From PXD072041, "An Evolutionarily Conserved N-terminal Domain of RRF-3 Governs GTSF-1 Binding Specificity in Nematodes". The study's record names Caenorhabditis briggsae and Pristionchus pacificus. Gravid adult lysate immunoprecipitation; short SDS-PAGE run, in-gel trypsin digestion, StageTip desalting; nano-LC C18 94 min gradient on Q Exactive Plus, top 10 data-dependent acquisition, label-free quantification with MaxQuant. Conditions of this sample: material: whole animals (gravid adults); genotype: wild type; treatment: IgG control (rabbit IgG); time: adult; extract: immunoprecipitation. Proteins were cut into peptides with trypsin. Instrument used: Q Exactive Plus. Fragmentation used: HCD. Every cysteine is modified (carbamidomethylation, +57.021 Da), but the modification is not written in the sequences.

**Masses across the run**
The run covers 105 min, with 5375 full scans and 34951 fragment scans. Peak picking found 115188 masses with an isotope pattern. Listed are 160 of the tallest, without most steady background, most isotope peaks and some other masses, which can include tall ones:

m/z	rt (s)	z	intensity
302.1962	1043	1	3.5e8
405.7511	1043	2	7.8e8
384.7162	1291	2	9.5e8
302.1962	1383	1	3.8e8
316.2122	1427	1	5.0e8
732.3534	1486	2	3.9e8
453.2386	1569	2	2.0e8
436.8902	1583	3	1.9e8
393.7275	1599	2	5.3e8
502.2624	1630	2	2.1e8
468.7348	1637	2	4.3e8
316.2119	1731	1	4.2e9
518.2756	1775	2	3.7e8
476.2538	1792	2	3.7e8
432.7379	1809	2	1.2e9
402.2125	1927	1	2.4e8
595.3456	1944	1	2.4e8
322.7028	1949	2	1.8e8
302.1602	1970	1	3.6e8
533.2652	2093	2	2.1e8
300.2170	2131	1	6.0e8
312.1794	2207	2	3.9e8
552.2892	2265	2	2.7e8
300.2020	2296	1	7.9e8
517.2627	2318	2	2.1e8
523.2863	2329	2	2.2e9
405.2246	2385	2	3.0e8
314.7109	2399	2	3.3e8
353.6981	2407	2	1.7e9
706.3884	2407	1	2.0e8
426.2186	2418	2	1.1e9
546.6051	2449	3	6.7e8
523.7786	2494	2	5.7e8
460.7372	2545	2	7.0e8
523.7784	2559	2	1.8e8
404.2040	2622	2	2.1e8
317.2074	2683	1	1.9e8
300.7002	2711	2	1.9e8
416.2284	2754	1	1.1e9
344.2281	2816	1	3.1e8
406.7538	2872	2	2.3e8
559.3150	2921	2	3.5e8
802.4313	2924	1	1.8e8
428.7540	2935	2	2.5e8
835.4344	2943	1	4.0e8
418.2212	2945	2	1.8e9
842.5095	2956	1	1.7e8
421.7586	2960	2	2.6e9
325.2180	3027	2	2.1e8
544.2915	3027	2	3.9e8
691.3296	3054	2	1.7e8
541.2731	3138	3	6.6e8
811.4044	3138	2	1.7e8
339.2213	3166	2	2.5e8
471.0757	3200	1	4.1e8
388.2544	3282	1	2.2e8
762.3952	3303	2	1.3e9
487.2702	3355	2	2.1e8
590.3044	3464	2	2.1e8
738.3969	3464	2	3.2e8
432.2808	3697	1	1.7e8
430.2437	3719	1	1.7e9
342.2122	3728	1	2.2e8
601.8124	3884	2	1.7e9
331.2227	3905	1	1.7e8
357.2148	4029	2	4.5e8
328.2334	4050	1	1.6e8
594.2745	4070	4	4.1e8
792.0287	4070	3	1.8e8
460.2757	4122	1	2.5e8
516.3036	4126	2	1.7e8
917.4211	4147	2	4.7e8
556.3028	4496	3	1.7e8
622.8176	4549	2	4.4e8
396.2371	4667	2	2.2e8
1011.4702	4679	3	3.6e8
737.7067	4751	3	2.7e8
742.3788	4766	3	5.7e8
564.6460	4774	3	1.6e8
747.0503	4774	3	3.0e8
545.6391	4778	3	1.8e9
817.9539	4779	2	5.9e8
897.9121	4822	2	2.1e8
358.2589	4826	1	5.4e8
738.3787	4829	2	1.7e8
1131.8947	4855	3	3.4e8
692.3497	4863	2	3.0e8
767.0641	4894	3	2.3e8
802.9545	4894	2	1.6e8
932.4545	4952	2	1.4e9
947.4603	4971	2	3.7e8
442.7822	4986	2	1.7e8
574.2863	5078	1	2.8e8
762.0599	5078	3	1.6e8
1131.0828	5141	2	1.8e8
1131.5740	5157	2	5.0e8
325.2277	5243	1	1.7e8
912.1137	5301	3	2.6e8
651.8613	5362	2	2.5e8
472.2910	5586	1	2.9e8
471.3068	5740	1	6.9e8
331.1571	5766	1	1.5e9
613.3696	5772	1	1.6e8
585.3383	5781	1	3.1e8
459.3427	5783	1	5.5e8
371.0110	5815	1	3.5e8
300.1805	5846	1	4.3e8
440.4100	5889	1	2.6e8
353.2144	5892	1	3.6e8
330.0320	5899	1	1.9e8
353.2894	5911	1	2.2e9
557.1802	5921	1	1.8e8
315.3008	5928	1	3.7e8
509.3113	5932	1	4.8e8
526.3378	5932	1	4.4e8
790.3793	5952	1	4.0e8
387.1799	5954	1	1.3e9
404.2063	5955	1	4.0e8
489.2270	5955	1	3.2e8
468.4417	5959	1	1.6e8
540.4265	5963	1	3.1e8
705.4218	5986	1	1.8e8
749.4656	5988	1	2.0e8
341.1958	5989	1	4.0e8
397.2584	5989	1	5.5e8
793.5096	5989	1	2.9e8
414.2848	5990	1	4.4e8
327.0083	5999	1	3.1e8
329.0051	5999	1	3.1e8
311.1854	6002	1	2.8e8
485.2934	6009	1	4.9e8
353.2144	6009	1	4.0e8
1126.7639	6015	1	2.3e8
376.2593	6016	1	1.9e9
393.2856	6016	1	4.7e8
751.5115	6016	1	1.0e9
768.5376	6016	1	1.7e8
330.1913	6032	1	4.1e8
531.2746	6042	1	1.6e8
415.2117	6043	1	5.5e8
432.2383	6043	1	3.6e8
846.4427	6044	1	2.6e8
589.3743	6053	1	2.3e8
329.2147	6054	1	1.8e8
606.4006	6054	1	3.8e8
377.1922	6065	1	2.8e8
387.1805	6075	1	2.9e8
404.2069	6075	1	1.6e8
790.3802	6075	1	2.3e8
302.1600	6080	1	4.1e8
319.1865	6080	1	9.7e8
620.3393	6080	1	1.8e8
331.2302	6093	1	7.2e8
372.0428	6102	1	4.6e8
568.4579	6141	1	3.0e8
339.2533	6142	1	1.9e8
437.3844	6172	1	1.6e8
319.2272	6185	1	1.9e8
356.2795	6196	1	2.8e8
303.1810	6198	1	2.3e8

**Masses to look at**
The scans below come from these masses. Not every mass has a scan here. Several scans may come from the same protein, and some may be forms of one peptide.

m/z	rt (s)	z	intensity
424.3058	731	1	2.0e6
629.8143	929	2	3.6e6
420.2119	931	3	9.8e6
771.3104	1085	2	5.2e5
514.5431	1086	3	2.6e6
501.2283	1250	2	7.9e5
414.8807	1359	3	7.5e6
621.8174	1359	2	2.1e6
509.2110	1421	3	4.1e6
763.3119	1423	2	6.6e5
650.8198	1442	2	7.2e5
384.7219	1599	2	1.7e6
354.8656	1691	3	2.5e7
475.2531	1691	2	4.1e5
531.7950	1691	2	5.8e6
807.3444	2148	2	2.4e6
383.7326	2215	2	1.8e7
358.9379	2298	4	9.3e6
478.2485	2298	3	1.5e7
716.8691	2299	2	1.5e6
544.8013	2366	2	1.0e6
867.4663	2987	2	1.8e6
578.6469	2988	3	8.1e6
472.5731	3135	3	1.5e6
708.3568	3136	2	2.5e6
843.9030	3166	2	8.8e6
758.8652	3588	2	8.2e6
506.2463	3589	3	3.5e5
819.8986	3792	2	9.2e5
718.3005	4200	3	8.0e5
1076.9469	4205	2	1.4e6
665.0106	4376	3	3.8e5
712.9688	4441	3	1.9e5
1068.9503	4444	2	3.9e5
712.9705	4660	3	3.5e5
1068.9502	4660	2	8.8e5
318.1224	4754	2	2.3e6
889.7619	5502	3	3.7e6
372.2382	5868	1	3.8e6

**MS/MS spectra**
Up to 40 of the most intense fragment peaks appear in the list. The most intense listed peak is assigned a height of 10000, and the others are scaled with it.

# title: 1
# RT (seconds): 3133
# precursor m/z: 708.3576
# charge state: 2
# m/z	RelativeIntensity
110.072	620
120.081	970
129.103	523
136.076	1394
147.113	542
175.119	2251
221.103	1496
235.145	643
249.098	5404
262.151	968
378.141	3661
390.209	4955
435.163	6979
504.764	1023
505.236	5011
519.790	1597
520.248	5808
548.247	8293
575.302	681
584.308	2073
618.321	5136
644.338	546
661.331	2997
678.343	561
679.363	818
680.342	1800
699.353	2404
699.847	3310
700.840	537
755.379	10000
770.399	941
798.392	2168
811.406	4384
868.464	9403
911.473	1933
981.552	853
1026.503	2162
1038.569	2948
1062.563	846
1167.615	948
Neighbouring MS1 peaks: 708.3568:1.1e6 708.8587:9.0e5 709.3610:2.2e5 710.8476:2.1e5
Possible identities: {"[Gln->pyro-Glu]-QHEGILHIDQSR": "99%"}
Fragment matches: 110.072: immonium H, 175.119: y1+, 221.103: a2+, 249.098: b2+, 262.151: y2+, 378.141: b3+, 390.209: y3+, 435.163: b4+, 505.236: y4+, 519.790: y9++, 520.248: a5+, 548.247: b5+, 575.302: y10-H2O++, 584.308: y10++, 618.321: y5+, 661.331: b6+, 699.353: precursor-H2O++, 699.847: precursor-NH3++, 755.379: y6+, 770.399: a7+, 798.392: b7+, 868.464: y7+, 911.473: b8+, 981.552: y8+, 1026.503: b9+, 1038.569: y9+, 1167.615: y10+

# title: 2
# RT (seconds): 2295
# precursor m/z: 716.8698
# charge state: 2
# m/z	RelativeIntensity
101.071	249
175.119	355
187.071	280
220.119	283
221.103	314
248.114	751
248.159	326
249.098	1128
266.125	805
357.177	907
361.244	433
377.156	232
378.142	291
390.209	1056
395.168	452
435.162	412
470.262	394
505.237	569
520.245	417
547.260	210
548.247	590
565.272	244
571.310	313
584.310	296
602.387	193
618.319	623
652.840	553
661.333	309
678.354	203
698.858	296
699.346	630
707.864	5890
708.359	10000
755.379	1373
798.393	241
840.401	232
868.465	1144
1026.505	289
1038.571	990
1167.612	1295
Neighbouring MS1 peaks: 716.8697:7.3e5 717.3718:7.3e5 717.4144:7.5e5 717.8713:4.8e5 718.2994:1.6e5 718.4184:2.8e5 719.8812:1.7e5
Compared with scan 1, the neutral mass is about 17.02 Da heavier. The peaks in common include that scan's y3+, y4+, y5+, y6+, y7+, y9+, y10+ and y10++. Shifted by that mass: scan 1's b2+ to 266.125, b3+ to 395.168, b5+ to 565.272, b6+ to 678.354.
Possible identities: {"QHEGILHIDQSR": "99%"}
Fragment matches: 101.071: a1+, 175.119: y1+, 187.071: internal EG, 248.114: b2-H2O+, 249.098: b2-NH3+, 266.125: b2+, 357.177: internal IDQ, 377.156: b3-H2O+, 378.142: b3-NH3+, 390.209: y3+, 395.168: b3+, 435.162: b4-NH3+, 505.237: y4+, 547.260: b5-H2O+, 548.247: b5-NH3+, 565.272: b5+, 584.310: y10++, 618.319: y5+, 652.840: y11++, 661.333: b6-NH3+, 678.354: b6+, 707.864: precursor-H2O++, 708.359: precursor-NH3++, 755.379: y6+, 798.393: b7-NH3+, 868.465: y7+, 1026.505: b9-NH3+, 1038.571: y9+, 1167.612: y10+

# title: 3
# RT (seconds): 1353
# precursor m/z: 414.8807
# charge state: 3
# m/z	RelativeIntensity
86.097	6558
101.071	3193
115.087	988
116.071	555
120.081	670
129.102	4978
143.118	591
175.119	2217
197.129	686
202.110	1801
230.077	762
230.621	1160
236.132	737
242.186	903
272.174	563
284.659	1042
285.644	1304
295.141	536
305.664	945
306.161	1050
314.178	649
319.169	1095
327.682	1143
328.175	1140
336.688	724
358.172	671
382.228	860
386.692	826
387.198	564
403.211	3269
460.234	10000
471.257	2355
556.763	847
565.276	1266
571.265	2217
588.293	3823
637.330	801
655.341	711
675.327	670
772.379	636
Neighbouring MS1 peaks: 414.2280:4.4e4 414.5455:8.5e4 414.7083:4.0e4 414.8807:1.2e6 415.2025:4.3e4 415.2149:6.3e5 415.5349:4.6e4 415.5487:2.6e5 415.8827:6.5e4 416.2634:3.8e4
Possible identities: {"LKNDPSQGPMR": "99%"}
Fragment matches: 86.097: immonium L/I, 101.071: immonium Q, 175.119: y1+, 202.110: y3++, 230.077: internal ND, 230.621: y4++, 236.132: b4++, 242.186: b2+, 284.659: b5++, 306.161: y2+, 319.169: b6-H2O++, 328.175: b6++, 358.172: internal KND, 386.692: y7++, 403.211: y3+, 460.234: y4+, 471.257: b4+, 556.763: y10-NH3++, 565.276: y10++, 571.265: y5-NH3+, 588.293: y5+, 637.330: b6-H2O+, 655.341: b6+, 675.327: y6+, 772.379: y7+

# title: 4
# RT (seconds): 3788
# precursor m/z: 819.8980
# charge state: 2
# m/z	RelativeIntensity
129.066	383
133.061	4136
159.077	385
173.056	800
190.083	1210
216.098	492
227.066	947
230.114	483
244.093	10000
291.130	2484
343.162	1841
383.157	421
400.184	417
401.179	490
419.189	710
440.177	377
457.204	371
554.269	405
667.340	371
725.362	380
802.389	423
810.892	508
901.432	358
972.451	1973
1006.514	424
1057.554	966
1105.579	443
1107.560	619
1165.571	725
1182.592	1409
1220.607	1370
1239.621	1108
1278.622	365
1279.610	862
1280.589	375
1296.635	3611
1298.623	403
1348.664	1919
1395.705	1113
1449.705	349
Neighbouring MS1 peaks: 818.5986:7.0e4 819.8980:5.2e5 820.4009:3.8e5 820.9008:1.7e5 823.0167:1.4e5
Possible identities: {"DQVGGPLPHGVYQTGN": "99%"}
Fragment matches: 133.061: y1+, 159.077: internal TG, 173.056: y2-NH3+, 190.083: y2+, 216.098: a2+, 227.066: b2-NH3+, 230.114: internal QT, 244.093: b2+, 291.130: y3+, 343.162: b3+, 383.157: b4-NH3+, 400.184: b4+, 401.179: y4-H2O+, 419.189: y4+, 440.177: b5-NH3+, 457.204: b5+, 554.269: internal PHGVY, 667.340: b7+, 725.362: b14++, 810.892: precursor-H2O++, 972.451: y9+, 1165.571: y11-NH3+, 1182.592: y11+, 1220.607: b12+, 1239.621: y12+, 1278.622: y13-H2O+, 1279.610: y13-NH3+, 1296.635: y13+, 1348.664: b13+, 1395.705: y14+, 1449.705: b14+

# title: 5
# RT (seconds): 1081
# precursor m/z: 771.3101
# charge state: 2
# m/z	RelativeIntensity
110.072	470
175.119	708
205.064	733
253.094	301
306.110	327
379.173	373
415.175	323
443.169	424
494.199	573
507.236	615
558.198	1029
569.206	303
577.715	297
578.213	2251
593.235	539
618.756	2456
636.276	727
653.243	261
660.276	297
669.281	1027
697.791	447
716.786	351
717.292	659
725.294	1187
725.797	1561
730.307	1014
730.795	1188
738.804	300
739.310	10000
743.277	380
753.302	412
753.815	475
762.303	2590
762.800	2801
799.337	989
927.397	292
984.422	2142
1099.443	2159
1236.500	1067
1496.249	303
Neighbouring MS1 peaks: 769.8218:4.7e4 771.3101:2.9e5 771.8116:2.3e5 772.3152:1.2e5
Possible identities: {"M[Oxidation]GTHDGQYECTAR": "99%"}
Fragment matches: 110.072: immonium H, 175.119: y1+, 205.064: b2+, 253.094: internal HD, 306.110: b3+, 379.173: b4-CH4SO+, 415.175: a4+, 443.169: b4+, 494.199: b5-CH4SO+, 507.236: y4+, 558.198: b5+, 618.756: y10++, 636.276: y5+, 660.276: y11-H2O++, 669.281: y11++, 697.791: y12++, 739.310: precursor-CH4SO++, 743.277: b7+, 762.303: precursor-H2O++, 762.800: precursor-NH3++, 799.337: y6+, 927.397: y7+, 984.422: y8+, 1099.443: y9+, 1236.500: y10+

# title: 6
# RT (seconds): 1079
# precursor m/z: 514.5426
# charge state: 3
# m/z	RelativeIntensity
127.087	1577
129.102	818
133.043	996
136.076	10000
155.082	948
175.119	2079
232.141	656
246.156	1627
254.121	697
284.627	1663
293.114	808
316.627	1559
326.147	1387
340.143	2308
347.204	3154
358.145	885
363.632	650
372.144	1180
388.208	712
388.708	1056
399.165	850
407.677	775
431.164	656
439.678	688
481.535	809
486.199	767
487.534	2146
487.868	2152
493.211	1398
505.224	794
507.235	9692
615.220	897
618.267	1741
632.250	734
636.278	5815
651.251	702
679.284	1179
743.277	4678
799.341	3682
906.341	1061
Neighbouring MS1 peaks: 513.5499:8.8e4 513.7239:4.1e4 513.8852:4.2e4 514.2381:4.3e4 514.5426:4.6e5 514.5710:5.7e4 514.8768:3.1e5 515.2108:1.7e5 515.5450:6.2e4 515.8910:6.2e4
Same neutral mass as scan 5, in a different charge state and at about the same time. The peaks in common include that scan's b7+, y1+, y4+, y5+ and y6+.
Possible identities: {"M[Oxidation]GTHDGQYECTAR": "99%"}
Fragment matches: 133.043: immonium C(cam), 136.076: immonium Y, 175.119: y1+, 246.156: y2+, 254.121: y4++, 293.114: internal YE, 347.204: y3+, 363.632: b7-NH3++, 372.144: b7++, 493.211: precursor-CH4SO+++, 507.235: y4+, 615.220: b6+, 618.267: y5-H2O+, 636.278: y5+, 679.284: b7-CH4SO+, 743.277: b7+, 799.341: y6+, 906.341: b8+

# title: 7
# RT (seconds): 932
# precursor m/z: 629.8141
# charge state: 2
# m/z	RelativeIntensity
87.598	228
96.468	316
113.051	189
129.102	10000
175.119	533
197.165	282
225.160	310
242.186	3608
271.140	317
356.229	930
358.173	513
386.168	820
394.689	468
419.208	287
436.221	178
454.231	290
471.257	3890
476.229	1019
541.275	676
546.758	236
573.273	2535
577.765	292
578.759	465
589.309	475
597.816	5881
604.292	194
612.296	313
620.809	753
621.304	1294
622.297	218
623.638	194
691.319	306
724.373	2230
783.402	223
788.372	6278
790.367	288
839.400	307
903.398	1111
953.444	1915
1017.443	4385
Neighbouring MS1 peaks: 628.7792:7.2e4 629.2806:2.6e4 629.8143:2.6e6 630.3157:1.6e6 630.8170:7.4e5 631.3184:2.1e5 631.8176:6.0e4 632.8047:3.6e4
Against scan 3, the neutral mass is about 15.99 Da heavier. Recurring here: scan 3's b2+, b4+ and y1+. Moved by the same mass: that scan's y3+ to 419.208, y4+ to 476.229, y5+ to 604.292, y6+ to 691.319, y7+ to 788.372.
Possible identities: {"LKNDPSQGPM[Oxidation]R": "99%"}
Fragment matches: 175.119: y1+, 225.160: b2-NH3+, 242.186: b2+, 356.229: b3+, 358.173: internal KND, 394.689: y7++, 419.208: y3+, 454.231: b4-NH3+, 471.257: b4+, 476.229: y4+, 541.275: y10-CH4SO++, 573.273: y10++, 597.816: precursor-CH4SO++, 604.292: y5+, 620.809: precursor-H2O++, 621.304: precursor-NH3++, 691.319: y6+, 724.373: y7-CH4SO+, 783.402: b7+, 788.372: y7+, 839.400: y8-CH4SO+, 903.398: y8+, 953.444: y9-CH4SO+, 1017.443: y9+

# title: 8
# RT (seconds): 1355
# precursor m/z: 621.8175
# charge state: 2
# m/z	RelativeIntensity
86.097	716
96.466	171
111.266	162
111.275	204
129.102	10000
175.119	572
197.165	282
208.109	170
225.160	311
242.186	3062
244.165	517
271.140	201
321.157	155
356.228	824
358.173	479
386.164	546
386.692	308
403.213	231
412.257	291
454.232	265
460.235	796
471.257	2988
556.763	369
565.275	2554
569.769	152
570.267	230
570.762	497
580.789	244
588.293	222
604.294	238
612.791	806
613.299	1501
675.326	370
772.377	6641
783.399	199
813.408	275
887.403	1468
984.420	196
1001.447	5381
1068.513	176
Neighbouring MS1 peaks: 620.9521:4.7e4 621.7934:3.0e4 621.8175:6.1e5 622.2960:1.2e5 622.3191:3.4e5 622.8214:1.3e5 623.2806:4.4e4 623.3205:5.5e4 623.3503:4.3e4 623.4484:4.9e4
The same neutral mass as scan 3, at another charge and at about the same time. The peaks in common include scan 3's y1+, y3+, y4+, y5+, y6+, y7+, y7++ and y10++.
Possible identities: {"LKNDPSQGPMR": "99%"}
Fragment matches: 86.097: immonium L/I, 175.119: y1+, 225.160: b2-NH3+, 242.186: b2+, 356.228: b3+, 358.173: internal KND, 386.692: y7++, 403.213: y3+, 454.232: b4-NH3+, 460.235: y4+, 471.257: b4+, 556.763: y10-NH3++, 565.275: y10++, 588.293: y5+, 613.299: precursor-NH3++, 675.326: y6+, 772.377: y7+, 783.399: b7+, 887.403: y8+, 984.420: y9-NH3+, 1001.447: y9+, 1068.513: b10+

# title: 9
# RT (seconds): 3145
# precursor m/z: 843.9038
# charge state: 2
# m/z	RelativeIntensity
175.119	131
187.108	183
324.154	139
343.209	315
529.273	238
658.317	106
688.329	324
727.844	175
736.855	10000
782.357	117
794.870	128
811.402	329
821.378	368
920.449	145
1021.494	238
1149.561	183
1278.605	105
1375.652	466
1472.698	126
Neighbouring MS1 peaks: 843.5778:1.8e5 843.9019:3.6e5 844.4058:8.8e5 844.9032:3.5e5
Possible identities: {"VDPPEQTVYEGEPAR": "99%"}
Fragment matches: 175.119: y1+, 187.108: a2+, 324.154: internal PPE, 343.209: y3+, 529.273: y5+, 658.317: y6+, 688.329: y12++, 727.844: y13-H2O++, 736.855: y13++, 821.378: y7+, 920.449: y8+, 1021.494: y9+, 1149.561: y10+, 1278.605: y11+, 1375.652: y12+, 1472.698: y13+

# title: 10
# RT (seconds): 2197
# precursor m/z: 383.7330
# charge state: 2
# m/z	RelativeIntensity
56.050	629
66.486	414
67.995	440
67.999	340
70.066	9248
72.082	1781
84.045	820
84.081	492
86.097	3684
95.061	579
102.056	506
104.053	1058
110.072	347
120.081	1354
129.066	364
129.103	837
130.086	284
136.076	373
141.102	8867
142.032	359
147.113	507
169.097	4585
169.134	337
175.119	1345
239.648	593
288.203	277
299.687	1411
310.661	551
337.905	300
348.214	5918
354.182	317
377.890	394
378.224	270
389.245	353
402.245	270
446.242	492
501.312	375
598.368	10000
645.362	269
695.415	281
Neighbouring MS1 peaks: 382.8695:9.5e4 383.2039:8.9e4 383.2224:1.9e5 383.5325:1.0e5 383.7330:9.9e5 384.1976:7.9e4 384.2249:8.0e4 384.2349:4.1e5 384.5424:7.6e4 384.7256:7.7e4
Possible identities: {"APPVNLR": "95%"}
Fragment matches: 70.066: immonium P, 72.082: immonium V, 86.097: immonium L/I, 141.102: a2+, 169.097: b2+, 175.119: y1+, 288.203: y2+, 299.687: y5++, 348.214: y6++, 402.245: y3+, 501.312: y4+, 598.368: y5+, 695.415: y6+

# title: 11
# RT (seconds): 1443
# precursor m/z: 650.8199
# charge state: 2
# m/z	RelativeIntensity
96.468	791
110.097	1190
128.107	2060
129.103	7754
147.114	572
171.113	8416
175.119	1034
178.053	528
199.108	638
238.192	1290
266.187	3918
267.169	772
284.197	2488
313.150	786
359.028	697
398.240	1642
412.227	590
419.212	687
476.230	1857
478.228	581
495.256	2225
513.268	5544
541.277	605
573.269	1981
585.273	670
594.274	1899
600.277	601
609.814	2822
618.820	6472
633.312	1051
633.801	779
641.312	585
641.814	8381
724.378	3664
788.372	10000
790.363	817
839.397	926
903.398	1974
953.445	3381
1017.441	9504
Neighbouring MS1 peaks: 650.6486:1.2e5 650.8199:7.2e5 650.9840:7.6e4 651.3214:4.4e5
Compared with scan 7, the neutral mass is about 42.01 Da heavier. Shared peaks include scan 7's y1+, y3+, y4+, y7+, y8+, y9+ and y10++. Shifted by that mass: that scan's b2+ to 284.197, b3+ to 398.240, b4+ to 513.268.
Possible identities: {"[Acetyl]-LKNDPSQGPM[Oxidation]R": "60%", "[Acetyl]-LKNDPSQGP[Oxidation]MR": "25%", "something else": "15%"}
Fragment matches for the leading candidate: 128.107: a1+, 175.119: y1+, 266.187: b2-H2O+, 267.169: b2-NH3+, 284.197: b2+, 313.150: internal PSQ, 398.240: b3+, 419.212: y3+, 476.230: y4+, 495.256: b4-H2O+, 513.268: b4+, 541.277: y10-CH4SO++, 573.269: y10++, 618.820: precursor-CH4SO++, 641.814: precursor-H2O++, 724.378: y7-CH4SO+, 788.372: y7+, 839.397: y8-CH4SO+, 903.398: y8+, 953.445: y9-CH4SO+, 1017.441: y9+

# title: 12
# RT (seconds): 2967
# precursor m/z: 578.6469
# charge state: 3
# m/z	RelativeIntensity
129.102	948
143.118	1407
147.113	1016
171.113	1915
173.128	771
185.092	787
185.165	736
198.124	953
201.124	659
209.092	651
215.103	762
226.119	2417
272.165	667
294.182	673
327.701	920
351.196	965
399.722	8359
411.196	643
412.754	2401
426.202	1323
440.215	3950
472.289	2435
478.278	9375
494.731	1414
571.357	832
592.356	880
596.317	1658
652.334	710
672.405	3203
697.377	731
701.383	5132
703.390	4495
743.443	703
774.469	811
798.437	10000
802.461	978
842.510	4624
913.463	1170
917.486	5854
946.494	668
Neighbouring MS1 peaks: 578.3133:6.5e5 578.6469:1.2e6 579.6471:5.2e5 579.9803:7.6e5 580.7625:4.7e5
Possible identities: {"EPLRPQVDPPEQTVK selected as M+1": "90%"}
Fragment matches: 129.102: y1-H2O+, 147.113: y1+, 173.128: internal TV-CO, 198.124: internal PQ-CO, 201.124: internal TV, 209.092: b2-H2O+, 215.103: internal VD, 226.119: internal PQ, 351.196: y6++, 399.722: y7++, 440.215: internal PQVD, 478.278: b4-H2O+, 592.356: internal PLRPQ, 652.334: internal PPEQTV, 697.377: y12++, 701.383: y6+, 703.390: b6-H2O+, 798.437: y7+, 802.461: b7-H2O+, 913.463: y8+, 917.486: b8-H2O+

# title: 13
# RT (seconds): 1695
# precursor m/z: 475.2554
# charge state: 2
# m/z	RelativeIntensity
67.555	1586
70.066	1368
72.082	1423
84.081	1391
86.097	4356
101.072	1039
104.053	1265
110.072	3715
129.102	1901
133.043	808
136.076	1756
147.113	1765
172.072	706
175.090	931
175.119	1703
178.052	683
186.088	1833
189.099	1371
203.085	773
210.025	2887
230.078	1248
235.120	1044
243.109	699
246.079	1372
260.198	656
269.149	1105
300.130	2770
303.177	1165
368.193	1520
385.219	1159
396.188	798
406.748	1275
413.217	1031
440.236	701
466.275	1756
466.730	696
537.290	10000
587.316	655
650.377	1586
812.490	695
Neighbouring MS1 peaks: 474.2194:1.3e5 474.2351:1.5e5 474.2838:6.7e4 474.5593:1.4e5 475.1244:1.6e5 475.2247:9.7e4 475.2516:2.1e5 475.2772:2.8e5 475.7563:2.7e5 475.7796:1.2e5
Possible identities: {"GGGQLPHGAR": "90%"}
Fragment matches: 70.066: immonium P, 86.097: immonium L/I, 101.072: immonium Q, 110.072: immonium H, 172.072: b3+, 175.119: y1+, 186.088: internal GQ, 235.120: internal PH, 243.109: internal GGQ, 269.149: y5++, 300.130: b4+, 303.177: y3+, 385.219: a5+, 396.188: b5-NH3+, 413.217: b5+, 440.236: y4+, 537.290: y5+, 650.377: y6+

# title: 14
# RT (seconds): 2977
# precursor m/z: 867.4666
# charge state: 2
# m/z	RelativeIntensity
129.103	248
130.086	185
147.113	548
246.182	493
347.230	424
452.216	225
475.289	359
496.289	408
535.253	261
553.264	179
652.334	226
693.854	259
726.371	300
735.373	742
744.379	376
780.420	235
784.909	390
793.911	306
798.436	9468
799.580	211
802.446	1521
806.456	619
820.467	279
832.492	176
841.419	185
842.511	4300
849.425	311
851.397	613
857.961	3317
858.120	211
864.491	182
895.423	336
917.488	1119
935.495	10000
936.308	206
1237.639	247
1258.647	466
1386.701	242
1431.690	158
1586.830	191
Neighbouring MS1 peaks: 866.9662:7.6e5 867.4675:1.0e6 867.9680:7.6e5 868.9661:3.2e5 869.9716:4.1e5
Possible identities: {"EPLRPQVDPPEQTVK selected as M+1": "99%"}
Fragment matches: 129.103: y1-H2O+, 130.086: y1-NH3+, 147.113: y1+, 246.182: y2+, 347.230: y3+, 452.216: internal PPEQ, 475.289: y4+, 496.289: b4+, 553.264: internal PPEQT, 652.334: internal PPEQTV, 693.854: b12++, 735.373: b13-H2O++, 744.379: b13++, 780.420: y7-H2O+, 784.909: b14-H2O++, 793.911: b14++, 798.436: y7+, 802.446: y14++, 820.467: b7+, 857.961: precursor-H2O++, 917.488: b8-H2O+, 935.495: b8+, 1237.639: y11+, 1258.647: b11+, 1386.701: b12+, 1586.830: b14+

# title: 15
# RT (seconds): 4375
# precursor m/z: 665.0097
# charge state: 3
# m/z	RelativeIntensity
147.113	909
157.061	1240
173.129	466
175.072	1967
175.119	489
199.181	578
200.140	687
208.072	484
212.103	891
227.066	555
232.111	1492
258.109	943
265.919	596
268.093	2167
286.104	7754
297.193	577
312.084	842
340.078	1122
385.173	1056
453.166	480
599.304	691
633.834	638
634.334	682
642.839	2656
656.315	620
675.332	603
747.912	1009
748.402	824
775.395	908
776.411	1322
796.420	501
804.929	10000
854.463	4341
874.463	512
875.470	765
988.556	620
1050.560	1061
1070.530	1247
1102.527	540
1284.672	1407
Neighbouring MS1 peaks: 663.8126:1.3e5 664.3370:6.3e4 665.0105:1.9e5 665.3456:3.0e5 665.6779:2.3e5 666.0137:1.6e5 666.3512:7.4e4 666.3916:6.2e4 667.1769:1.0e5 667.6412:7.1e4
Possible identities: {"[Acetyl]-DQVGGPLPHGVYQTGNALK": "35%", "something else": "65%"}
Fragment matches: 147.113: y1+, 212.103: internal GGP, 258.109: a2+, 268.093: b2-H2O+, 286.104: b2+, 385.173: b3+, 633.834: y12-H2O++, 634.334: y12-H2O++ iso1, 642.839: y12++, 747.912: y14++, 796.420: y16-NH3++, 804.929: y16++, 854.463: y17++, 1050.560: y10+, 1284.672: y12+

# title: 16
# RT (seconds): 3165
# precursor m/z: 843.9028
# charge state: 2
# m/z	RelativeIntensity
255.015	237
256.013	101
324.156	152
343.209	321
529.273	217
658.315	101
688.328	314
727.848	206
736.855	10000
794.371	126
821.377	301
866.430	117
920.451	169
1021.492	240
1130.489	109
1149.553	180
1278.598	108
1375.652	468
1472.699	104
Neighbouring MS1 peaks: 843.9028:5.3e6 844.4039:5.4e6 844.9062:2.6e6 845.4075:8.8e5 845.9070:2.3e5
Same precursor as scan 9 and at about the same time. The peaks in common include that scan's y8+, y9+, y10+, y11+, y12+, y12++, y13+ and y13++.
Possible identities: {"VDPPEQTVYEGEPAR": "99%"}
Fragment matches: 324.156: internal PPE, 343.209: y3+, 529.273: y5+, 658.315: y6+, 688.328: y12++, 727.848: y13-H2O++, 736.855: y13++, 794.371: y14++, 821.377: y7+, 866.430: b8+, 920.451: y8+, 1021.492: y9+, 1149.553: y10+, 1278.598: y11+, 1375.652: y12+, 1472.699: y13+

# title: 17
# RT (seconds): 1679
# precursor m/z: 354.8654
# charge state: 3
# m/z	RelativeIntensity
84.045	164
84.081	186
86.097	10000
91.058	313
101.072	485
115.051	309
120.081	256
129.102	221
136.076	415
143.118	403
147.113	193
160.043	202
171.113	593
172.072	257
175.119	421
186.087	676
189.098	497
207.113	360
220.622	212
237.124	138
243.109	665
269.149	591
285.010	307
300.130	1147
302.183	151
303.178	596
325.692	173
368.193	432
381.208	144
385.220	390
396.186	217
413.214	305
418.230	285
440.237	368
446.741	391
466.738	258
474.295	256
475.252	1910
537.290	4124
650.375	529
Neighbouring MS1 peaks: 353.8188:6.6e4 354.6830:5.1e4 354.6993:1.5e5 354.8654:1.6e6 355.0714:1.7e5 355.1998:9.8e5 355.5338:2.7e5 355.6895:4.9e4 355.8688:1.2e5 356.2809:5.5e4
Against scan 13, this peptide measures about 113.08 Da heavier. The two peak together, so the shorter may have broken off the longer in the ion source. The peaks in common include scan 13's y1+, y3+, y4+, y5+, y5++ and y6+. Shifted by that mass: scan 13's b4+ to 413.214 (b5+ here).
Possible identities: {"IGGGQLPHGAR": "99%"}
Fragment matches: 84.045: immonium Q-NH3, 86.097: immonium L/I, 101.072: immonium Q, 115.051: internal GG, 143.118: a2+, 171.113: b2+, 172.072: internal GGG, 175.119: y1+, 186.087: internal GQ, 220.622: y4++, 243.109: internal GGQ, 269.149: y5++, 300.130: internal GGGQ, 303.178: y3+, 325.692: y6++, 381.208: y7-NH3++, 385.220: a5+, 396.186: b5-NH3+, 413.214: b5+, 418.230: y8++, 440.237: y4+, 446.741: y9++, 466.738: y10-NH3++, 475.252: y10++, 537.290: y5+, 650.375: y6+

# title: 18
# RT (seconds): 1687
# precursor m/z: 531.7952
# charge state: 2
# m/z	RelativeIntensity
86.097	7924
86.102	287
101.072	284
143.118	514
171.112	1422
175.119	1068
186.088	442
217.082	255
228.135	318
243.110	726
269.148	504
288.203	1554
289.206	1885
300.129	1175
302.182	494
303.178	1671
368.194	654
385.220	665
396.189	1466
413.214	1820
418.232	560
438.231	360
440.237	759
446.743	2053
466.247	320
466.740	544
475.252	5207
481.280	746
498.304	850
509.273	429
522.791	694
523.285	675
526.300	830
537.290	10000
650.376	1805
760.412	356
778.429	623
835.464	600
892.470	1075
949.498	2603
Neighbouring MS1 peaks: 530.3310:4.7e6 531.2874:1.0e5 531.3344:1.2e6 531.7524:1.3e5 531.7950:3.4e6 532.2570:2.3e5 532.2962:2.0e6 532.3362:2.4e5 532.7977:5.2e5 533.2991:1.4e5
Same neutral mass as scan 17, in a different charge state and at about the same time. The peaks in common include scan 17's y3+, y4+, y5+, y5++, y6+, y8++, y9++ and y10++.
Possible identities: {"IGGGQLPHGAR": "99%"}
Fragment matches: 86.097: immonium L/I, 101.072: immonium Q, 143.118: a2+, 171.112: b2+, 175.119: y1+, 186.088: internal GQ, 228.135: b3+, 243.110: internal GGQ, 269.148: y5++, 300.129: internal GGGQ, 303.178: y3+, 385.220: a5+, 396.189: b5-NH3+, 413.214: b5+, 418.232: y8++, 438.231: y9-NH3++, 440.237: y4+, 446.743: y9++, 466.740: y10-NH3++, 475.252: y10++, 498.304: a6+, 509.273: b6-NH3+, 522.791: precursor-H2O++, 523.285: precursor-NH3++, 526.300: b6+, 537.290: y5+, 650.376: y6+, 760.412: b8+, 778.429: y7+, 835.464: y8+, 892.470: y9+, 949.498: y10+

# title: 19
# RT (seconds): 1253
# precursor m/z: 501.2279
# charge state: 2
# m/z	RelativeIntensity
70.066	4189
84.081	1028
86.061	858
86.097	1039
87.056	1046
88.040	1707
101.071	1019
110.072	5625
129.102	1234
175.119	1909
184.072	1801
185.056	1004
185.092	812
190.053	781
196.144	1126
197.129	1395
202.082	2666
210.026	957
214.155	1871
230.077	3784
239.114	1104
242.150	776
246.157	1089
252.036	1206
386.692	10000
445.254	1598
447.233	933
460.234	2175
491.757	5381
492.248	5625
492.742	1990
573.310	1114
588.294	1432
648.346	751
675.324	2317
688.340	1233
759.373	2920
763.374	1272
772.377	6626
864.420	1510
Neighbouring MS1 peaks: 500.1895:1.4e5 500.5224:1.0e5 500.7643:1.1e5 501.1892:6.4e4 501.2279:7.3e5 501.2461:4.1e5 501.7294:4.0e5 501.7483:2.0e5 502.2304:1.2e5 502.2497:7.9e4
Against scan 3, the neutral mass is about 241.18 Da lighter. The peaks in common include that scan's y1+, y4+, y5+, y6+, y7+ and y7++. Moved by the same mass: that scan's b4+ to 230.077 (b2+ here).
Possible identities: {"NDPSQGPMR": "99%"}
Fragment matches: 70.066: immonium P, 87.056: a1+, 88.040: immonium D, 101.071: immonium Q, 175.119: y1+, 185.092: internal PS, 202.082: a2+, 230.077: b2+, 386.692: y7++, 460.234: y4+, 588.294: y5+, 675.324: y6+, 772.377: y7+
Likely also present: QLADQAQAR, charge 2, m/z 500.76; its peaks: 242.150: b2+, 246.157: y2+, 445.254: y4+, 573.310: y5+, 688.340: y6+, 759.373: y7+

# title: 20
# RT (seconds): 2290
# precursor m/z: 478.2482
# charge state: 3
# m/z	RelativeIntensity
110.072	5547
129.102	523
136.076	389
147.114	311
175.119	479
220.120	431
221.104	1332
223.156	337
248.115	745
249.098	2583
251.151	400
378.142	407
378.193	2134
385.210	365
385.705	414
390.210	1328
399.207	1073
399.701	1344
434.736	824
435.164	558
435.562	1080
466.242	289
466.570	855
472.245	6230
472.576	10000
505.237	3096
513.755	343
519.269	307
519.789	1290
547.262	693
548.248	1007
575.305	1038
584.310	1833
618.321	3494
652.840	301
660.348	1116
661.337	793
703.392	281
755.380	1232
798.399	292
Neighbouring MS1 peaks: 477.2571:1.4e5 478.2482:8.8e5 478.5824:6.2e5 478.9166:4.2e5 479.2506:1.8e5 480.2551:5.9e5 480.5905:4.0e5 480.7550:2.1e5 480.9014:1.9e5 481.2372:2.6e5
Same neutral mass as scan 2, at another charge and at about the same time. Recurring here: scan 2's y1+, y3+, y4+, y5+, y6+, y10++ and y11++.
Possible identities: {"QHEGILHIDQSR": "99%"}
Fragment matches: 110.072: immonium H, 175.119: y1+, 223.156: internal LH-CO, 248.115: b2-H2O+, 249.098: b2-NH3+, 251.151: internal LH, 378.142: b3-NH3+, 378.193: y6++, 390.210: y3+, 399.207: b7-H2O++, 399.701: b7-NH3++, 434.736: y7++, 435.164: b4-NH3+, 435.562: y11+++, 472.245: precursor-H2O+++, 472.576: precursor-NH3+++, 505.237: y4+, 513.755: b9-NH3++, 519.789: y9++, 547.262: b5-H2O+, 548.248: b5-NH3+, 575.305: y10-H2O++, 584.310: y10++, 618.321: y5+, 652.840: y11++, 660.348: b6-H2O+, 661.337: b6-NH3+, 755.380: y6+

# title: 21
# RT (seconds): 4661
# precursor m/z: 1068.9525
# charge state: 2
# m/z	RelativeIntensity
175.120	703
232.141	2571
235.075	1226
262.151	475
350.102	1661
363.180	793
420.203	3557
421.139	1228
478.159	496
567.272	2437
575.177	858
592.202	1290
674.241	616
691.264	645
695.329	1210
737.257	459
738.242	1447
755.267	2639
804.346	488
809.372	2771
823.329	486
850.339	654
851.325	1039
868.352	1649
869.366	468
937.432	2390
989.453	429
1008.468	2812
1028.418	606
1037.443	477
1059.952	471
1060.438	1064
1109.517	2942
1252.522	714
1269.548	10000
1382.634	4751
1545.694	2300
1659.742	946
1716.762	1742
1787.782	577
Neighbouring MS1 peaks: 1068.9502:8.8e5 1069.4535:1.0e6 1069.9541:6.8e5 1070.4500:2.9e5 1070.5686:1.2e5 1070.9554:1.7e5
Possible identities: {"M[Oxidation]SDAGNYICTAQNQFGMGR": "99%"}
Fragment matches: 175.120: y1+, 232.141: y2+, 235.075: b2+, 350.102: b3+, 363.180: y3+, 420.203: y4+, 421.139: b4+, 478.159: b5+, 567.272: y5+, 575.177: b6-NH3+, 592.202: b6+, 691.264: b7-CH4SO+, 695.329: y6+, 737.257: b7-H2O+, 738.242: b7-NH3+, 755.267: b7+, 809.372: y7+, 850.339: b8-H2O+, 851.325: b8-NH3+, 868.352: b8+, 937.432: y8+, 1008.468: y9+, 1059.952: precursor-H2O++, 1060.438: precursor-NH3++, 1109.517: y10+, 1252.522: y11-NH3+, 1269.548: y11+, 1382.634: y12+, 1545.694: y13+, 1659.742: y14+, 1716.762: y15+, 1787.782: y16+

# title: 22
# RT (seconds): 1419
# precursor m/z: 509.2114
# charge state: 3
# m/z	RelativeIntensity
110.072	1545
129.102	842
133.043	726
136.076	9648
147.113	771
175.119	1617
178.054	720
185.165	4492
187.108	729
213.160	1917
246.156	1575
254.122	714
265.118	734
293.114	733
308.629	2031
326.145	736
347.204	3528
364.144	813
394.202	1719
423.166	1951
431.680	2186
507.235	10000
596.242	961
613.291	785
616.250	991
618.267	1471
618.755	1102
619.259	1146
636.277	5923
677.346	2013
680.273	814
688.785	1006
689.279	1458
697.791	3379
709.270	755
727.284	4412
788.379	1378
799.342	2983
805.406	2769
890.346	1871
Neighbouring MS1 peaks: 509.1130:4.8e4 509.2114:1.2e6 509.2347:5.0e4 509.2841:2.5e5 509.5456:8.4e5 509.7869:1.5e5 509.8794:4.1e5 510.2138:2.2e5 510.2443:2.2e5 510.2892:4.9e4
Compared with scan 5, this peptide measures about 15.99 Da lighter. Recurring here: that scan's y1+, y4+, y5+, y6+, y10++ and y12++. Shifted by that mass: scan 5's b7+ to 727.284.
Possible identities: {"MGTHDGQYECTAR": "99%"}
Fragment matches: 110.072: immonium H, 133.043: immonium C(cam), 136.076: immonium Y, 175.119: y1+, 246.156: y2+, 254.122: y4++, 265.118: internal YE-CO, 293.114: internal YE, 347.204: y3+, 364.144: b7++, 507.235: y4+, 618.267: y5-H2O+, 618.755: y10++, 619.259: y10++ iso1, 636.277: y5+, 688.785: y12-H2O++, 689.279: y12-NH3++, 697.791: y12++, 709.270: b7-H2O+, 727.284: b7+, 799.342: y6+, 890.346: b8+

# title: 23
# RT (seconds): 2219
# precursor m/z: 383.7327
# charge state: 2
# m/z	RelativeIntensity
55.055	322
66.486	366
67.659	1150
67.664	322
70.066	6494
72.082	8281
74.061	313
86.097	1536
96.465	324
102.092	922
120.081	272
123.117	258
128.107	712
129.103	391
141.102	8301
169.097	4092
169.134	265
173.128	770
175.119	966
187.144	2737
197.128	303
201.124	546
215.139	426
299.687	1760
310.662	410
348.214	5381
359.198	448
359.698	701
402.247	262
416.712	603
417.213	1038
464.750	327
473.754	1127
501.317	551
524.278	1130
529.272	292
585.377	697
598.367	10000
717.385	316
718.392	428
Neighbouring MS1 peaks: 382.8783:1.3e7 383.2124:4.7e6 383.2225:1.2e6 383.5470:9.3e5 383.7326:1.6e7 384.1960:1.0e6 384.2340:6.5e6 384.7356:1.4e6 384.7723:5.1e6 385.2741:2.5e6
The same precursor as scan 10 and at about the same time. Recurring here: scan 10's b2+, y1+, y3+, y4+, y5+, y5++ and y6++.
Possible identities: {"APPVNLR": "70%", "something else": "30%"}
Fragment matches: 70.066: immonium P, 72.082: immonium V, 86.097: immonium L/I, 141.102: a2+, 169.097: b2+, 169.134: internal PV-CO, 175.119: y1+, 197.128: internal PV, 299.687: y5++, 348.214: y6++, 402.247: y3+, 501.317: y4+, 598.367: y5+

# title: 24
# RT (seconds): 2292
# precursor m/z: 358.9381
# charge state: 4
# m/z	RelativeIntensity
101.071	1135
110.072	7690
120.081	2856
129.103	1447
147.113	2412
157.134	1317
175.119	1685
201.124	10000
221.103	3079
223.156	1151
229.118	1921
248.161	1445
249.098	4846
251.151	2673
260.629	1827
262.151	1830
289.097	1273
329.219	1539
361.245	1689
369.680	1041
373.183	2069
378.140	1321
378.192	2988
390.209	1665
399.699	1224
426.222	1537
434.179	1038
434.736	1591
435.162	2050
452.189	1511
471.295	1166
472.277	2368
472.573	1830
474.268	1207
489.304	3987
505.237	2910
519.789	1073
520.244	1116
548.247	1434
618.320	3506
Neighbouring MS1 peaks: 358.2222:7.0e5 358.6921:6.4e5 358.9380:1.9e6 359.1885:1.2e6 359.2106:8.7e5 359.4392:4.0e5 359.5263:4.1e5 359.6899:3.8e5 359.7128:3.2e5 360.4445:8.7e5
The same neutral mass as scan 20, in a different charge state and at about the same time. The peaks in common include scan 20's y1+, y3+, y4+, y5+, y6++, y7++ and y9++.
Possible identities: {"QHEGILHIDQSR": "99%"}
Fragment matches: 101.071: a1+, 110.072: immonium H, 175.119: y1+, 201.124: internal ID-CO, 223.156: internal LH-CO, 229.118: internal ID, 249.098: b2-NH3+, 251.151: internal LH, 262.151: y2+, 369.680: y6-NH3++, 373.183: y3-NH3+, 378.140: b3-NH3+, 378.192: y6++, 390.209: y3+, 399.699: b7-NH3++, 426.222: y7-NH3++, 434.179: b4-H2O+, 434.736: y7++, 435.162: b4-NH3+, 452.189: b4+, 505.237: y4+, 519.789: y9++, 548.247: b5-NH3+, 618.320: y5+

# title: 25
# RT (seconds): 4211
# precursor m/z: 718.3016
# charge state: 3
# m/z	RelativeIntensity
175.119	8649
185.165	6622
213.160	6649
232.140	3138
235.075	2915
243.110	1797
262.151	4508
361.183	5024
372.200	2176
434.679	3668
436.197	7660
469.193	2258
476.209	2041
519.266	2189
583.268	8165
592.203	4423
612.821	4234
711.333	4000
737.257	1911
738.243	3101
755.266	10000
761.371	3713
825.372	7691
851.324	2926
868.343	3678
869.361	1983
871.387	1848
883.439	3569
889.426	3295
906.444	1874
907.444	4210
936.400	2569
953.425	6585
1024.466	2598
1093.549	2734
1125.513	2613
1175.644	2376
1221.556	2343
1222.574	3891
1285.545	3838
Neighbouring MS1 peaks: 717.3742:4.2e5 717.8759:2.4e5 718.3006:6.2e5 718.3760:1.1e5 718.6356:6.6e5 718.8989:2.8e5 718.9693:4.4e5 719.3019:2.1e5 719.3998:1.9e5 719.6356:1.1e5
Against scan 21, this peptide measures about 15.99 Da heavier. The peaks in common include scan 21's b2+, b6+, b7+, b8+, y1+ and y2+. Moved by the same mass: that scan's y4+ to 436.197, y5+ to 583.268, y6+ to 711.333, y7+ to 825.372, y8+ to 953.425.
Possible identities: {"M[Oxidation]SDAGNYICTAQNQFGM[Oxidation]GR": "99%"}
Fragment matches: 175.119: y1+, 232.140: y2+, 235.075: b2+, 243.110: internal QN, 372.200: y4-CH4SO+, 436.197: y4+, 519.266: y5-CH4SO+, 583.268: y5+, 592.203: b6+, 711.333: y6+, 737.257: b7-H2O+, 738.243: b7-NH3+, 755.266: b7+, 761.371: y7-CH4SO+, 825.372: y7+, 851.324: b8-NH3+, 868.343: b8+, 889.426: y8-CH4SO+, 936.400: y8-NH3+, 953.425: y8+, 1024.466: y9+, 1125.513: y10+, 1285.545: y11+

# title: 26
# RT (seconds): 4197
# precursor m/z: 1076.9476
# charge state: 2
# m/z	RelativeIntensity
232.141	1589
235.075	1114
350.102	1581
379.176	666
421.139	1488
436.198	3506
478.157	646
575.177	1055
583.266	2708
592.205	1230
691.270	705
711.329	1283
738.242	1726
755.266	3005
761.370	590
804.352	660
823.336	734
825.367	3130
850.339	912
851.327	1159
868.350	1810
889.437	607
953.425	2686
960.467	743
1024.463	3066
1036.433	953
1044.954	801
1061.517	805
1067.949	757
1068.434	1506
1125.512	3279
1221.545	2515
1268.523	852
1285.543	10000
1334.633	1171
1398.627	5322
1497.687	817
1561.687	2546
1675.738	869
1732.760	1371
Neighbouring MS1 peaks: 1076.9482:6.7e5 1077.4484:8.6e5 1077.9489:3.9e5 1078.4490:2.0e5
The same neutral mass as scan 25, in a different charge state and at about the same time. Recurring here: scan 25's y4+, y5+, y6+, y7+, y8+, y9+, y10+ and y11+.
Possible identities: {"M[Oxidation]SDAGNYICTAQNQFGM[Oxidation]GR": "99%"}
Fragment matches: 232.141: y2+, 235.075: b2+, 350.102: b3+, 379.176: y3+, 421.139: b4+, 436.198: y4+, 478.157: b5+, 575.177: b6-NH3+, 583.266: y5+, 592.205: b6+, 691.270: b7-CH4SO+, 711.329: y6+, 738.242: b7-NH3+, 755.266: b7+, 761.370: y7-CH4SO+, 804.352: b8-CH4SO+, 825.367: y7+, 850.339: b8-H2O+, 851.327: b8-NH3+, 868.350: b8+, 953.425: y8+, 960.467: y9-CH4SO+, 1024.463: y9+, 1044.954: precursor-CH4SO++, 1061.517: y10-CH4SO+, 1067.949: precursor-H2O++, 1068.434: precursor-NH3++, 1125.512: y10+, 1221.545: y11-CH4SO+, 1268.523: y11-NH3+, 1285.543: y11+, 1334.633: y12-CH4SO+, 1398.627: y12+, 1497.687: y13-CH4SO+, 1561.687: y13+, 1675.738: y14+, 1732.760: y15+

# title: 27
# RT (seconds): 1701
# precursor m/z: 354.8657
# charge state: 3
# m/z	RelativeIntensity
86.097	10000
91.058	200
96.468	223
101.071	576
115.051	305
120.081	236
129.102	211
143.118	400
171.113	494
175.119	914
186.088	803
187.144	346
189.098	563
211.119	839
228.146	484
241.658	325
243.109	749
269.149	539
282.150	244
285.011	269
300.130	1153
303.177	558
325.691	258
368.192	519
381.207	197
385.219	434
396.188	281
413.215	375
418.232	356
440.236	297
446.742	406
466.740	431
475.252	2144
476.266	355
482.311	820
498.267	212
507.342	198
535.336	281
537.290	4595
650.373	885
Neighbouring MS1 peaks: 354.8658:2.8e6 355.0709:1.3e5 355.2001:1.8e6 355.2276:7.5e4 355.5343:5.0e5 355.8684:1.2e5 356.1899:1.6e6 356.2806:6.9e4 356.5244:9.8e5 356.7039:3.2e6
The same neutral mass as scan 18, in a different charge state and at about the same time. The peaks in common include scan 18's y3+, y4+, y5+, y5++, y6+, y8++, y9++ and y10++.
Possible identities: {"IGGGQLPHGAR": "99%"}
Fragment matches: 86.097: immonium L/I, 101.071: immonium Q, 115.051: internal GG, 143.118: a2+, 171.113: b2+, 175.119: y1+, 186.088: internal GQ, 228.146: y2-H2O+, 243.109: internal GGQ, 269.149: y5++, 300.130: internal GGGQ, 303.177: y3+, 325.691: y6++, 381.207: y7-NH3++, 385.219: a5+, 396.188: b5-NH3+, 413.215: b5+, 418.232: y8++, 440.236: y4+, 446.742: y9++, 466.740: y10-NH3++, 475.252: y10++, 476.266: internal QLPH, 537.290: y5+, 650.373: y6+

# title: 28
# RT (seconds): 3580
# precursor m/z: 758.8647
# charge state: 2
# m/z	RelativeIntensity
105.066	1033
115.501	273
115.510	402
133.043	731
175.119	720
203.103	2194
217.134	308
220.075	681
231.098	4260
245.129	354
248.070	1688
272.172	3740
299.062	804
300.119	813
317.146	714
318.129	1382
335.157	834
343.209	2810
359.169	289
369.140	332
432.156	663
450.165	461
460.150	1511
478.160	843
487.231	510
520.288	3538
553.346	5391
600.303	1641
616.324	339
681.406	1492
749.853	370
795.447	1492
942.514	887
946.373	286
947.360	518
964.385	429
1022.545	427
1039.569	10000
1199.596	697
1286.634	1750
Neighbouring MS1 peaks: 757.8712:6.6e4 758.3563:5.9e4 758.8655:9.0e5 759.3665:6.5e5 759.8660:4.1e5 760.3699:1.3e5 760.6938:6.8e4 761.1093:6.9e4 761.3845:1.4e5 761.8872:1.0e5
Possible identities: {"TESCPFNQPIAPR": "99%"}
Fragment matches: 133.043: immonium C(cam), 175.119: y1+, 203.103: a2+, 217.134: internal PF-CO, 220.075: internal SC-CO, 231.098: b2+, 245.129: internal PF, 248.070: internal SC, 272.172: y2+, 300.119: b3-H2O+, 318.129: b3+, 343.209: y3+, 359.169: internal PFN, 450.165: a4+, 460.150: b4-H2O+, 478.160: b4+, 487.231: internal PFNQ, 520.288: y9++, 553.346: y5+, 600.303: y10++, 681.406: y6+, 749.853: precursor-H2O++, 795.447: y7+, 942.514: y8+, 946.373: b8-H2O+, 947.360: b8-NH3+, 964.385: b8+, 1022.545: y9-NH3+, 1039.569: y9+, 1199.596: y10+, 1286.634: y11+

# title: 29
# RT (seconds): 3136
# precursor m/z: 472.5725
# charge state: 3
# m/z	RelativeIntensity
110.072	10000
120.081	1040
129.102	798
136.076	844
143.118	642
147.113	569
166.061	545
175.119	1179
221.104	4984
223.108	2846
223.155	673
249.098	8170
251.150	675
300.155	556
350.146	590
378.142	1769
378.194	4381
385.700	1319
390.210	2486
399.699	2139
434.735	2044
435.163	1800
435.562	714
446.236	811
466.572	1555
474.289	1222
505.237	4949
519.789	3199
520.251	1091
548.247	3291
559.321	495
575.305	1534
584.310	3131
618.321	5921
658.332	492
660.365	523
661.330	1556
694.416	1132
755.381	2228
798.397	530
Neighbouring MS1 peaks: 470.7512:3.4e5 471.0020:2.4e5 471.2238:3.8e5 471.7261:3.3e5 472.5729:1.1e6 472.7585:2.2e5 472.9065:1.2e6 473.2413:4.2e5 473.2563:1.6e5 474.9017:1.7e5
Same neutral mass as scan 1, in a different charge state and at about the same time. The peaks in common include that scan's b7+, y1+, y3+, y4+, y5+, y6+, y9++ and y10++.
Possible identities: {"[Gln->pyro-Glu]-QHEGILHIDQSR": "99%"}
Fragment matches: 110.072: immonium H, 175.119: y1+, 221.104: a2+, 223.155: internal LH-CO, 249.098: b2+, 251.150: internal LH, 300.155: internal EGI, 350.146: a3+, 378.142: b3+, 378.194: y6++, 390.210: y3+, 399.699: b7++, 434.735: y7++, 435.163: b4+, 435.562: y11+++, 466.572: precursor-H2O+++, 505.237: y4+, 519.789: y9++, 520.251: a5+, 548.247: b5+, 575.305: y10-H2O++, 584.310: y10++, 618.321: y5+, 661.330: b6+, 755.381: y6+, 798.397: b7+

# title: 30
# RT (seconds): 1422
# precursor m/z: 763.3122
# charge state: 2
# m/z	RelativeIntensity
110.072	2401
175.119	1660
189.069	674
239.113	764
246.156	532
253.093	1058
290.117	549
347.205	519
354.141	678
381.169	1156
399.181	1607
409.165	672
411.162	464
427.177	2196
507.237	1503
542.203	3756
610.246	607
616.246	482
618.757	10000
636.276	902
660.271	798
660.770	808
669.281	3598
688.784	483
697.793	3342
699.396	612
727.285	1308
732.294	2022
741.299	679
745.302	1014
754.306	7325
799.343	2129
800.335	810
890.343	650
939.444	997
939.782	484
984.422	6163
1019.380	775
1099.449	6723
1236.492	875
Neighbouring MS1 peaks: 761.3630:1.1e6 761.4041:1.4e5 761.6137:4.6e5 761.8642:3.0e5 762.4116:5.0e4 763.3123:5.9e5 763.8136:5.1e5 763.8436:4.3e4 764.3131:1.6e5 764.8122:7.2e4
Same neutral mass as scan 22, at another charge and at about the same time. The peaks in common include that scan's y1+, y2+, y3+, y4+, y5+, y6+, y10++ and y12++.
Possible identities: {"MGTHDGQYECTAR": "99%"}
Fragment matches: 110.072: immonium H, 175.119: y1+, 189.069: b2+, 239.113: internal TH, 246.156: y2+, 253.093: internal HD, 290.117: b3+, 347.205: y3+, 354.141: internal THD, 399.181: a4+, 409.165: b4-H2O+, 411.162: internal GTHD, 427.177: b4+, 507.237: y4+, 542.203: b5+, 610.246: y10-NH3++, 618.757: y10++, 636.276: y5+, 660.271: y11-H2O++, 660.770: y11-NH3++, 669.281: y11++, 688.784: y12-H2O++, 697.793: y12++, 727.285: b7+, 754.306: precursor-H2O++, 799.343: y6+, 890.343: b8+, 984.422: y8+, 1019.380: b9+, 1099.449: y9+

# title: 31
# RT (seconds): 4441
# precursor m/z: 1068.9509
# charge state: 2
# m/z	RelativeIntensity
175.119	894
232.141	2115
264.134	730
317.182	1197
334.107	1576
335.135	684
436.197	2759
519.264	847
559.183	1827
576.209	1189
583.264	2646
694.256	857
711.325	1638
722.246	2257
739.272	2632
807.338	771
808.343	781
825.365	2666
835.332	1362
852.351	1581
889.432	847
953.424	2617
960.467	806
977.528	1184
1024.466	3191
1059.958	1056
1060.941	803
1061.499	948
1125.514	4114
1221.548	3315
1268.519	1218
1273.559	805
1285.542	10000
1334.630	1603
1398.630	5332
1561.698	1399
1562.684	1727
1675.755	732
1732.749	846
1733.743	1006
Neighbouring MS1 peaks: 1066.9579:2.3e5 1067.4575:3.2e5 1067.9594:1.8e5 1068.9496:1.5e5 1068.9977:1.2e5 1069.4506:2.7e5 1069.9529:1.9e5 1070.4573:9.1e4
Against scan 26, this peptide measures about 15.99 Da lighter. Shared peaks include scan 26's y8+, y9+, y10+, y11+, y12+, y13+, y14+ and y15+. Moved by the same mass: that scan's b3+ to 334.107, b6+ to 576.209, b7+ to 739.272, b8+ to 852.351.
Possible identities: {"MSDAGNYICTAQNQFGM[Oxidation]GR": "99%"}
Fragment matches: 175.119: y1+, 232.141: y2+, 334.107: b3+, 335.135: internal GNY, 436.197: y4+, 519.264: y5-CH4SO+, 559.183: b6-NH3+, 576.209: b6+, 583.264: y5+, 711.325: y6+, 722.246: b7-NH3+, 739.272: b7+, 808.343: y7-NH3+, 825.365: y7+, 835.332: b8-NH3+, 852.351: b8+, 889.432: y8-CH4SO+, 953.424: y8+, 960.467: y9-CH4SO+, 1024.466: y9+, 1059.958: precursor-H2O++, 1125.514: y10+, 1221.548: y11-CH4SO+, 1268.519: y11-NH3+, 1285.542: y11+, 1334.630: y12-CH4SO+, 1398.630: y12+, 1561.698: y13+, 1675.755: y14+, 1732.749: y15+, 1733.743: y15+ iso1

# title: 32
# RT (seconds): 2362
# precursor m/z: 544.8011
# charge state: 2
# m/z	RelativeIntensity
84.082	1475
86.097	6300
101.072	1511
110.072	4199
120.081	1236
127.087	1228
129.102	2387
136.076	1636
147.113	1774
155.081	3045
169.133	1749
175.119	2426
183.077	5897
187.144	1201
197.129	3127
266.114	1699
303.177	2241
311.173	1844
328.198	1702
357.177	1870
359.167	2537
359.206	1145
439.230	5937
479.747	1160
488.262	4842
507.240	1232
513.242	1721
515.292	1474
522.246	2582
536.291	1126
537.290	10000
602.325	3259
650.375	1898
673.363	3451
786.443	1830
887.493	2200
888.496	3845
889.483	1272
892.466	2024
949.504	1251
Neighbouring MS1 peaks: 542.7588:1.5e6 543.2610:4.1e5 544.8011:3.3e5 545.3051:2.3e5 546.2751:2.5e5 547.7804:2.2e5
Against scan 18, the neutral mass is about 26.01 Da heavier. Recurring here: that scan's y1+, y3+, y5+, y6+ and y10+. Moved by the same mass: that scan's b2+ to 197.129, b5+ to 439.230.
Possible identities: {"[Delta:H(2)C(2)]-IGGGQLPHGAR": "80%", "something else": "20%"}
Fragment matches: 86.097: immonium L/I, 101.072: immonium Q, 110.072: immonium H, 169.133: a2+, 175.119: y1+, 197.129: b2+, 303.177: y3+, 311.173: b4+, 439.230: b5+, 536.291: precursor-NH3++, 537.290: y5+, 650.375: y6+, 949.504: y10+

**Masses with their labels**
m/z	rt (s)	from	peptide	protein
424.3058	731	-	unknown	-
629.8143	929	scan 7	LKNDPSQGPM[Oxidation]R	Basement membrane-specific heparan sulfate proteoglycan core protein (A0A8R1YA67)
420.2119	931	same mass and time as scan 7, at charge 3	LKNDPSQGPM[Oxidation]R	Basement membrane-specific heparan sulfate proteoglycan core protein (A0A8R1YA67)
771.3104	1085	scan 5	M[Oxidation]GTHDGQYECTAR	Basement membrane-specific heparan sulfate proteoglycan core protein (A0A8R1YA67)
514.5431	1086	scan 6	M[Oxidation]GTHDGQYECTAR	Basement membrane-specific heparan sulfate proteoglycan core protein (A0A8R1YA67)
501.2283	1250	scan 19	NDPSQGPMR	Basement membrane-specific heparan sulfate proteoglycan core protein (A0A8R1YA67)
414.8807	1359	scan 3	LKNDPSQGPMR	Basement membrane-specific heparan sulfate proteoglycan core protein (A0A8R1YA67)
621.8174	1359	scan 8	LKNDPSQGPMR	Basement membrane-specific heparan sulfate proteoglycan core protein (A0A8R1YA67)
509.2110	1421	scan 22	MGTHDGQYECTAR	Basement membrane-specific heparan sulfate proteoglycan core protein (A0A8R1YA67)
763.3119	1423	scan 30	MGTHDGQYECTAR	Basement membrane-specific heparan sulfate proteoglycan core protein (A0A8R1YA67)
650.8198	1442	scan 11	[Acetyl]-LKNDPSQGPM[Oxidation]R (site uncertain)	Basement membrane-specific heparan sulfate proteoglycan core protein (A0A8R1YA67)
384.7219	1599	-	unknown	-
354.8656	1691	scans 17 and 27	IGGGQLPHGAR	Basement membrane-specific heparan sulfate proteoglycan core protein (A0A8R1YA67)
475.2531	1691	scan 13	GGGQLPHGAR	Basement membrane-specific heparan sulfate proteoglycan core protein (A0A8R1YA67)
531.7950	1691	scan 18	IGGGQLPHGAR	Basement membrane-specific heparan sulfate proteoglycan core protein (A0A8R1YA67)
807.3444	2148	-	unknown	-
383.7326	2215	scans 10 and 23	APPVNLR	Basement membrane-specific heparan sulfate proteoglycan core protein (A0A8R1YA67)
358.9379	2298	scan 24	QHEGILHIDQSR	Basement membrane-specific heparan sulfate proteoglycan core protein (A0A8R1YA67)
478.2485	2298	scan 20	QHEGILHIDQSR	Basement membrane-specific heparan sulfate proteoglycan core protein (A0A8R1YA67)
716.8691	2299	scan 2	QHEGILHIDQSR	Basement membrane-specific heparan sulfate proteoglycan core protein (A0A8R1YA67)
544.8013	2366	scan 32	[Delta:H(2)C(2)]-IGGGQLPHGAR (uncertain)	Basement membrane-specific heparan sulfate proteoglycan core protein (A0A8R1YA67), if the peptide is right
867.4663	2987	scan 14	EPLRPQVDPPEQTVK selected as M+1	Basement membrane-specific heparan sulfate proteoglycan core protein (A0A8R1YA67)
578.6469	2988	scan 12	EPLRPQVDPPEQTVK selected as M+1	Basement membrane-specific heparan sulfate proteoglycan core protein (A0A8R1YA67)
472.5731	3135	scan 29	[Gln->pyro-Glu]-QHEGILHIDQSR	Basement membrane-specific heparan sulfate proteoglycan core protein (A0A8R1YA67)
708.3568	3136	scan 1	[Gln->pyro-Glu]-QHEGILHIDQSR	Basement membrane-specific heparan sulfate proteoglycan core protein (A0A8R1YA67)
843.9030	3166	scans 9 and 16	VDPPEQTVYEGEPAR	Basement membrane-specific heparan sulfate proteoglycan core protein (A0A8R1YA67)
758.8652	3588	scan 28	TESCPFNQPIAPR	Basement membrane-specific heparan sulfate proteoglycan core protein (A0A8R1YA67)
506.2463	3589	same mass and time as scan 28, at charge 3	TESCPFNQPIAPR	Basement membrane-specific heparan sulfate proteoglycan core protein (A0A8R1YA67)
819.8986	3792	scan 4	DQVGGPLPHGVYQTGN	Basement membrane-specific heparan sulfate proteoglycan core protein (A0A8R1YA67)
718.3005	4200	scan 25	M[Oxidation]SDAGNYICTAQNQFGM[Oxidation]GR	Basement membrane-specific heparan sulfate proteoglycan core protein (A0A8R1YA67)
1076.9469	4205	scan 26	M[Oxidation]SDAGNYICTAQNQFGM[Oxidation]GR	Basement membrane-specific heparan sulfate proteoglycan core protein (A0A8R1YA67)
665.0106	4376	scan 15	[Acetyl]-DQVGGPLPHGVYQTGNALK (only a guess)	Basement membrane-specific heparan sulfate proteoglycan core protein (A0A8R1YA67), if the peptide is right
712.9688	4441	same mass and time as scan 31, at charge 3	MSDAGNYICTAQNQFGM[Oxidation]GR	Basement membrane-specific heparan sulfate proteoglycan core protein (A0A8R1YA67)
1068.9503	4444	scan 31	MSDAGNYICTAQNQFGM[Oxidation]GR	Basement membrane-specific heparan sulfate proteoglycan core protein (A0A8R1YA67)
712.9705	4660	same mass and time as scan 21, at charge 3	M[Oxidation]SDAGNYICTAQNQFGMGR	Basement membrane-specific heparan sulfate proteoglycan core protein (A0A8R1YA67)
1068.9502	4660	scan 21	M[Oxidation]SDAGNYICTAQNQFGMGR	Basement membrane-specific heparan sulfate proteoglycan core protein (A0A8R1YA67)
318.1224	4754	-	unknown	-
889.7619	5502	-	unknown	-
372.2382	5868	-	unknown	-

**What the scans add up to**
- Scans 1, 2, 3, 4, 5, 6, 7, 8, 9, 10, 11, 12, 13, 14, 16, 17, 18, 19, 20, 21, 22, 24, 25, 26, 27, 28, 29, 30 and 31: 12 peptides of Basement membrane-specific heparan sulfate proteoglycan core protein (WBGene00099475, A0A8R1YA67, Pristionchus pacificus). These scans cover residues 2087-2102, 2111-2129, 2148-2175, 2193-2246 and 2253-2267 of its 4748 residues. Scans 15, 23 and 32 may belong here too.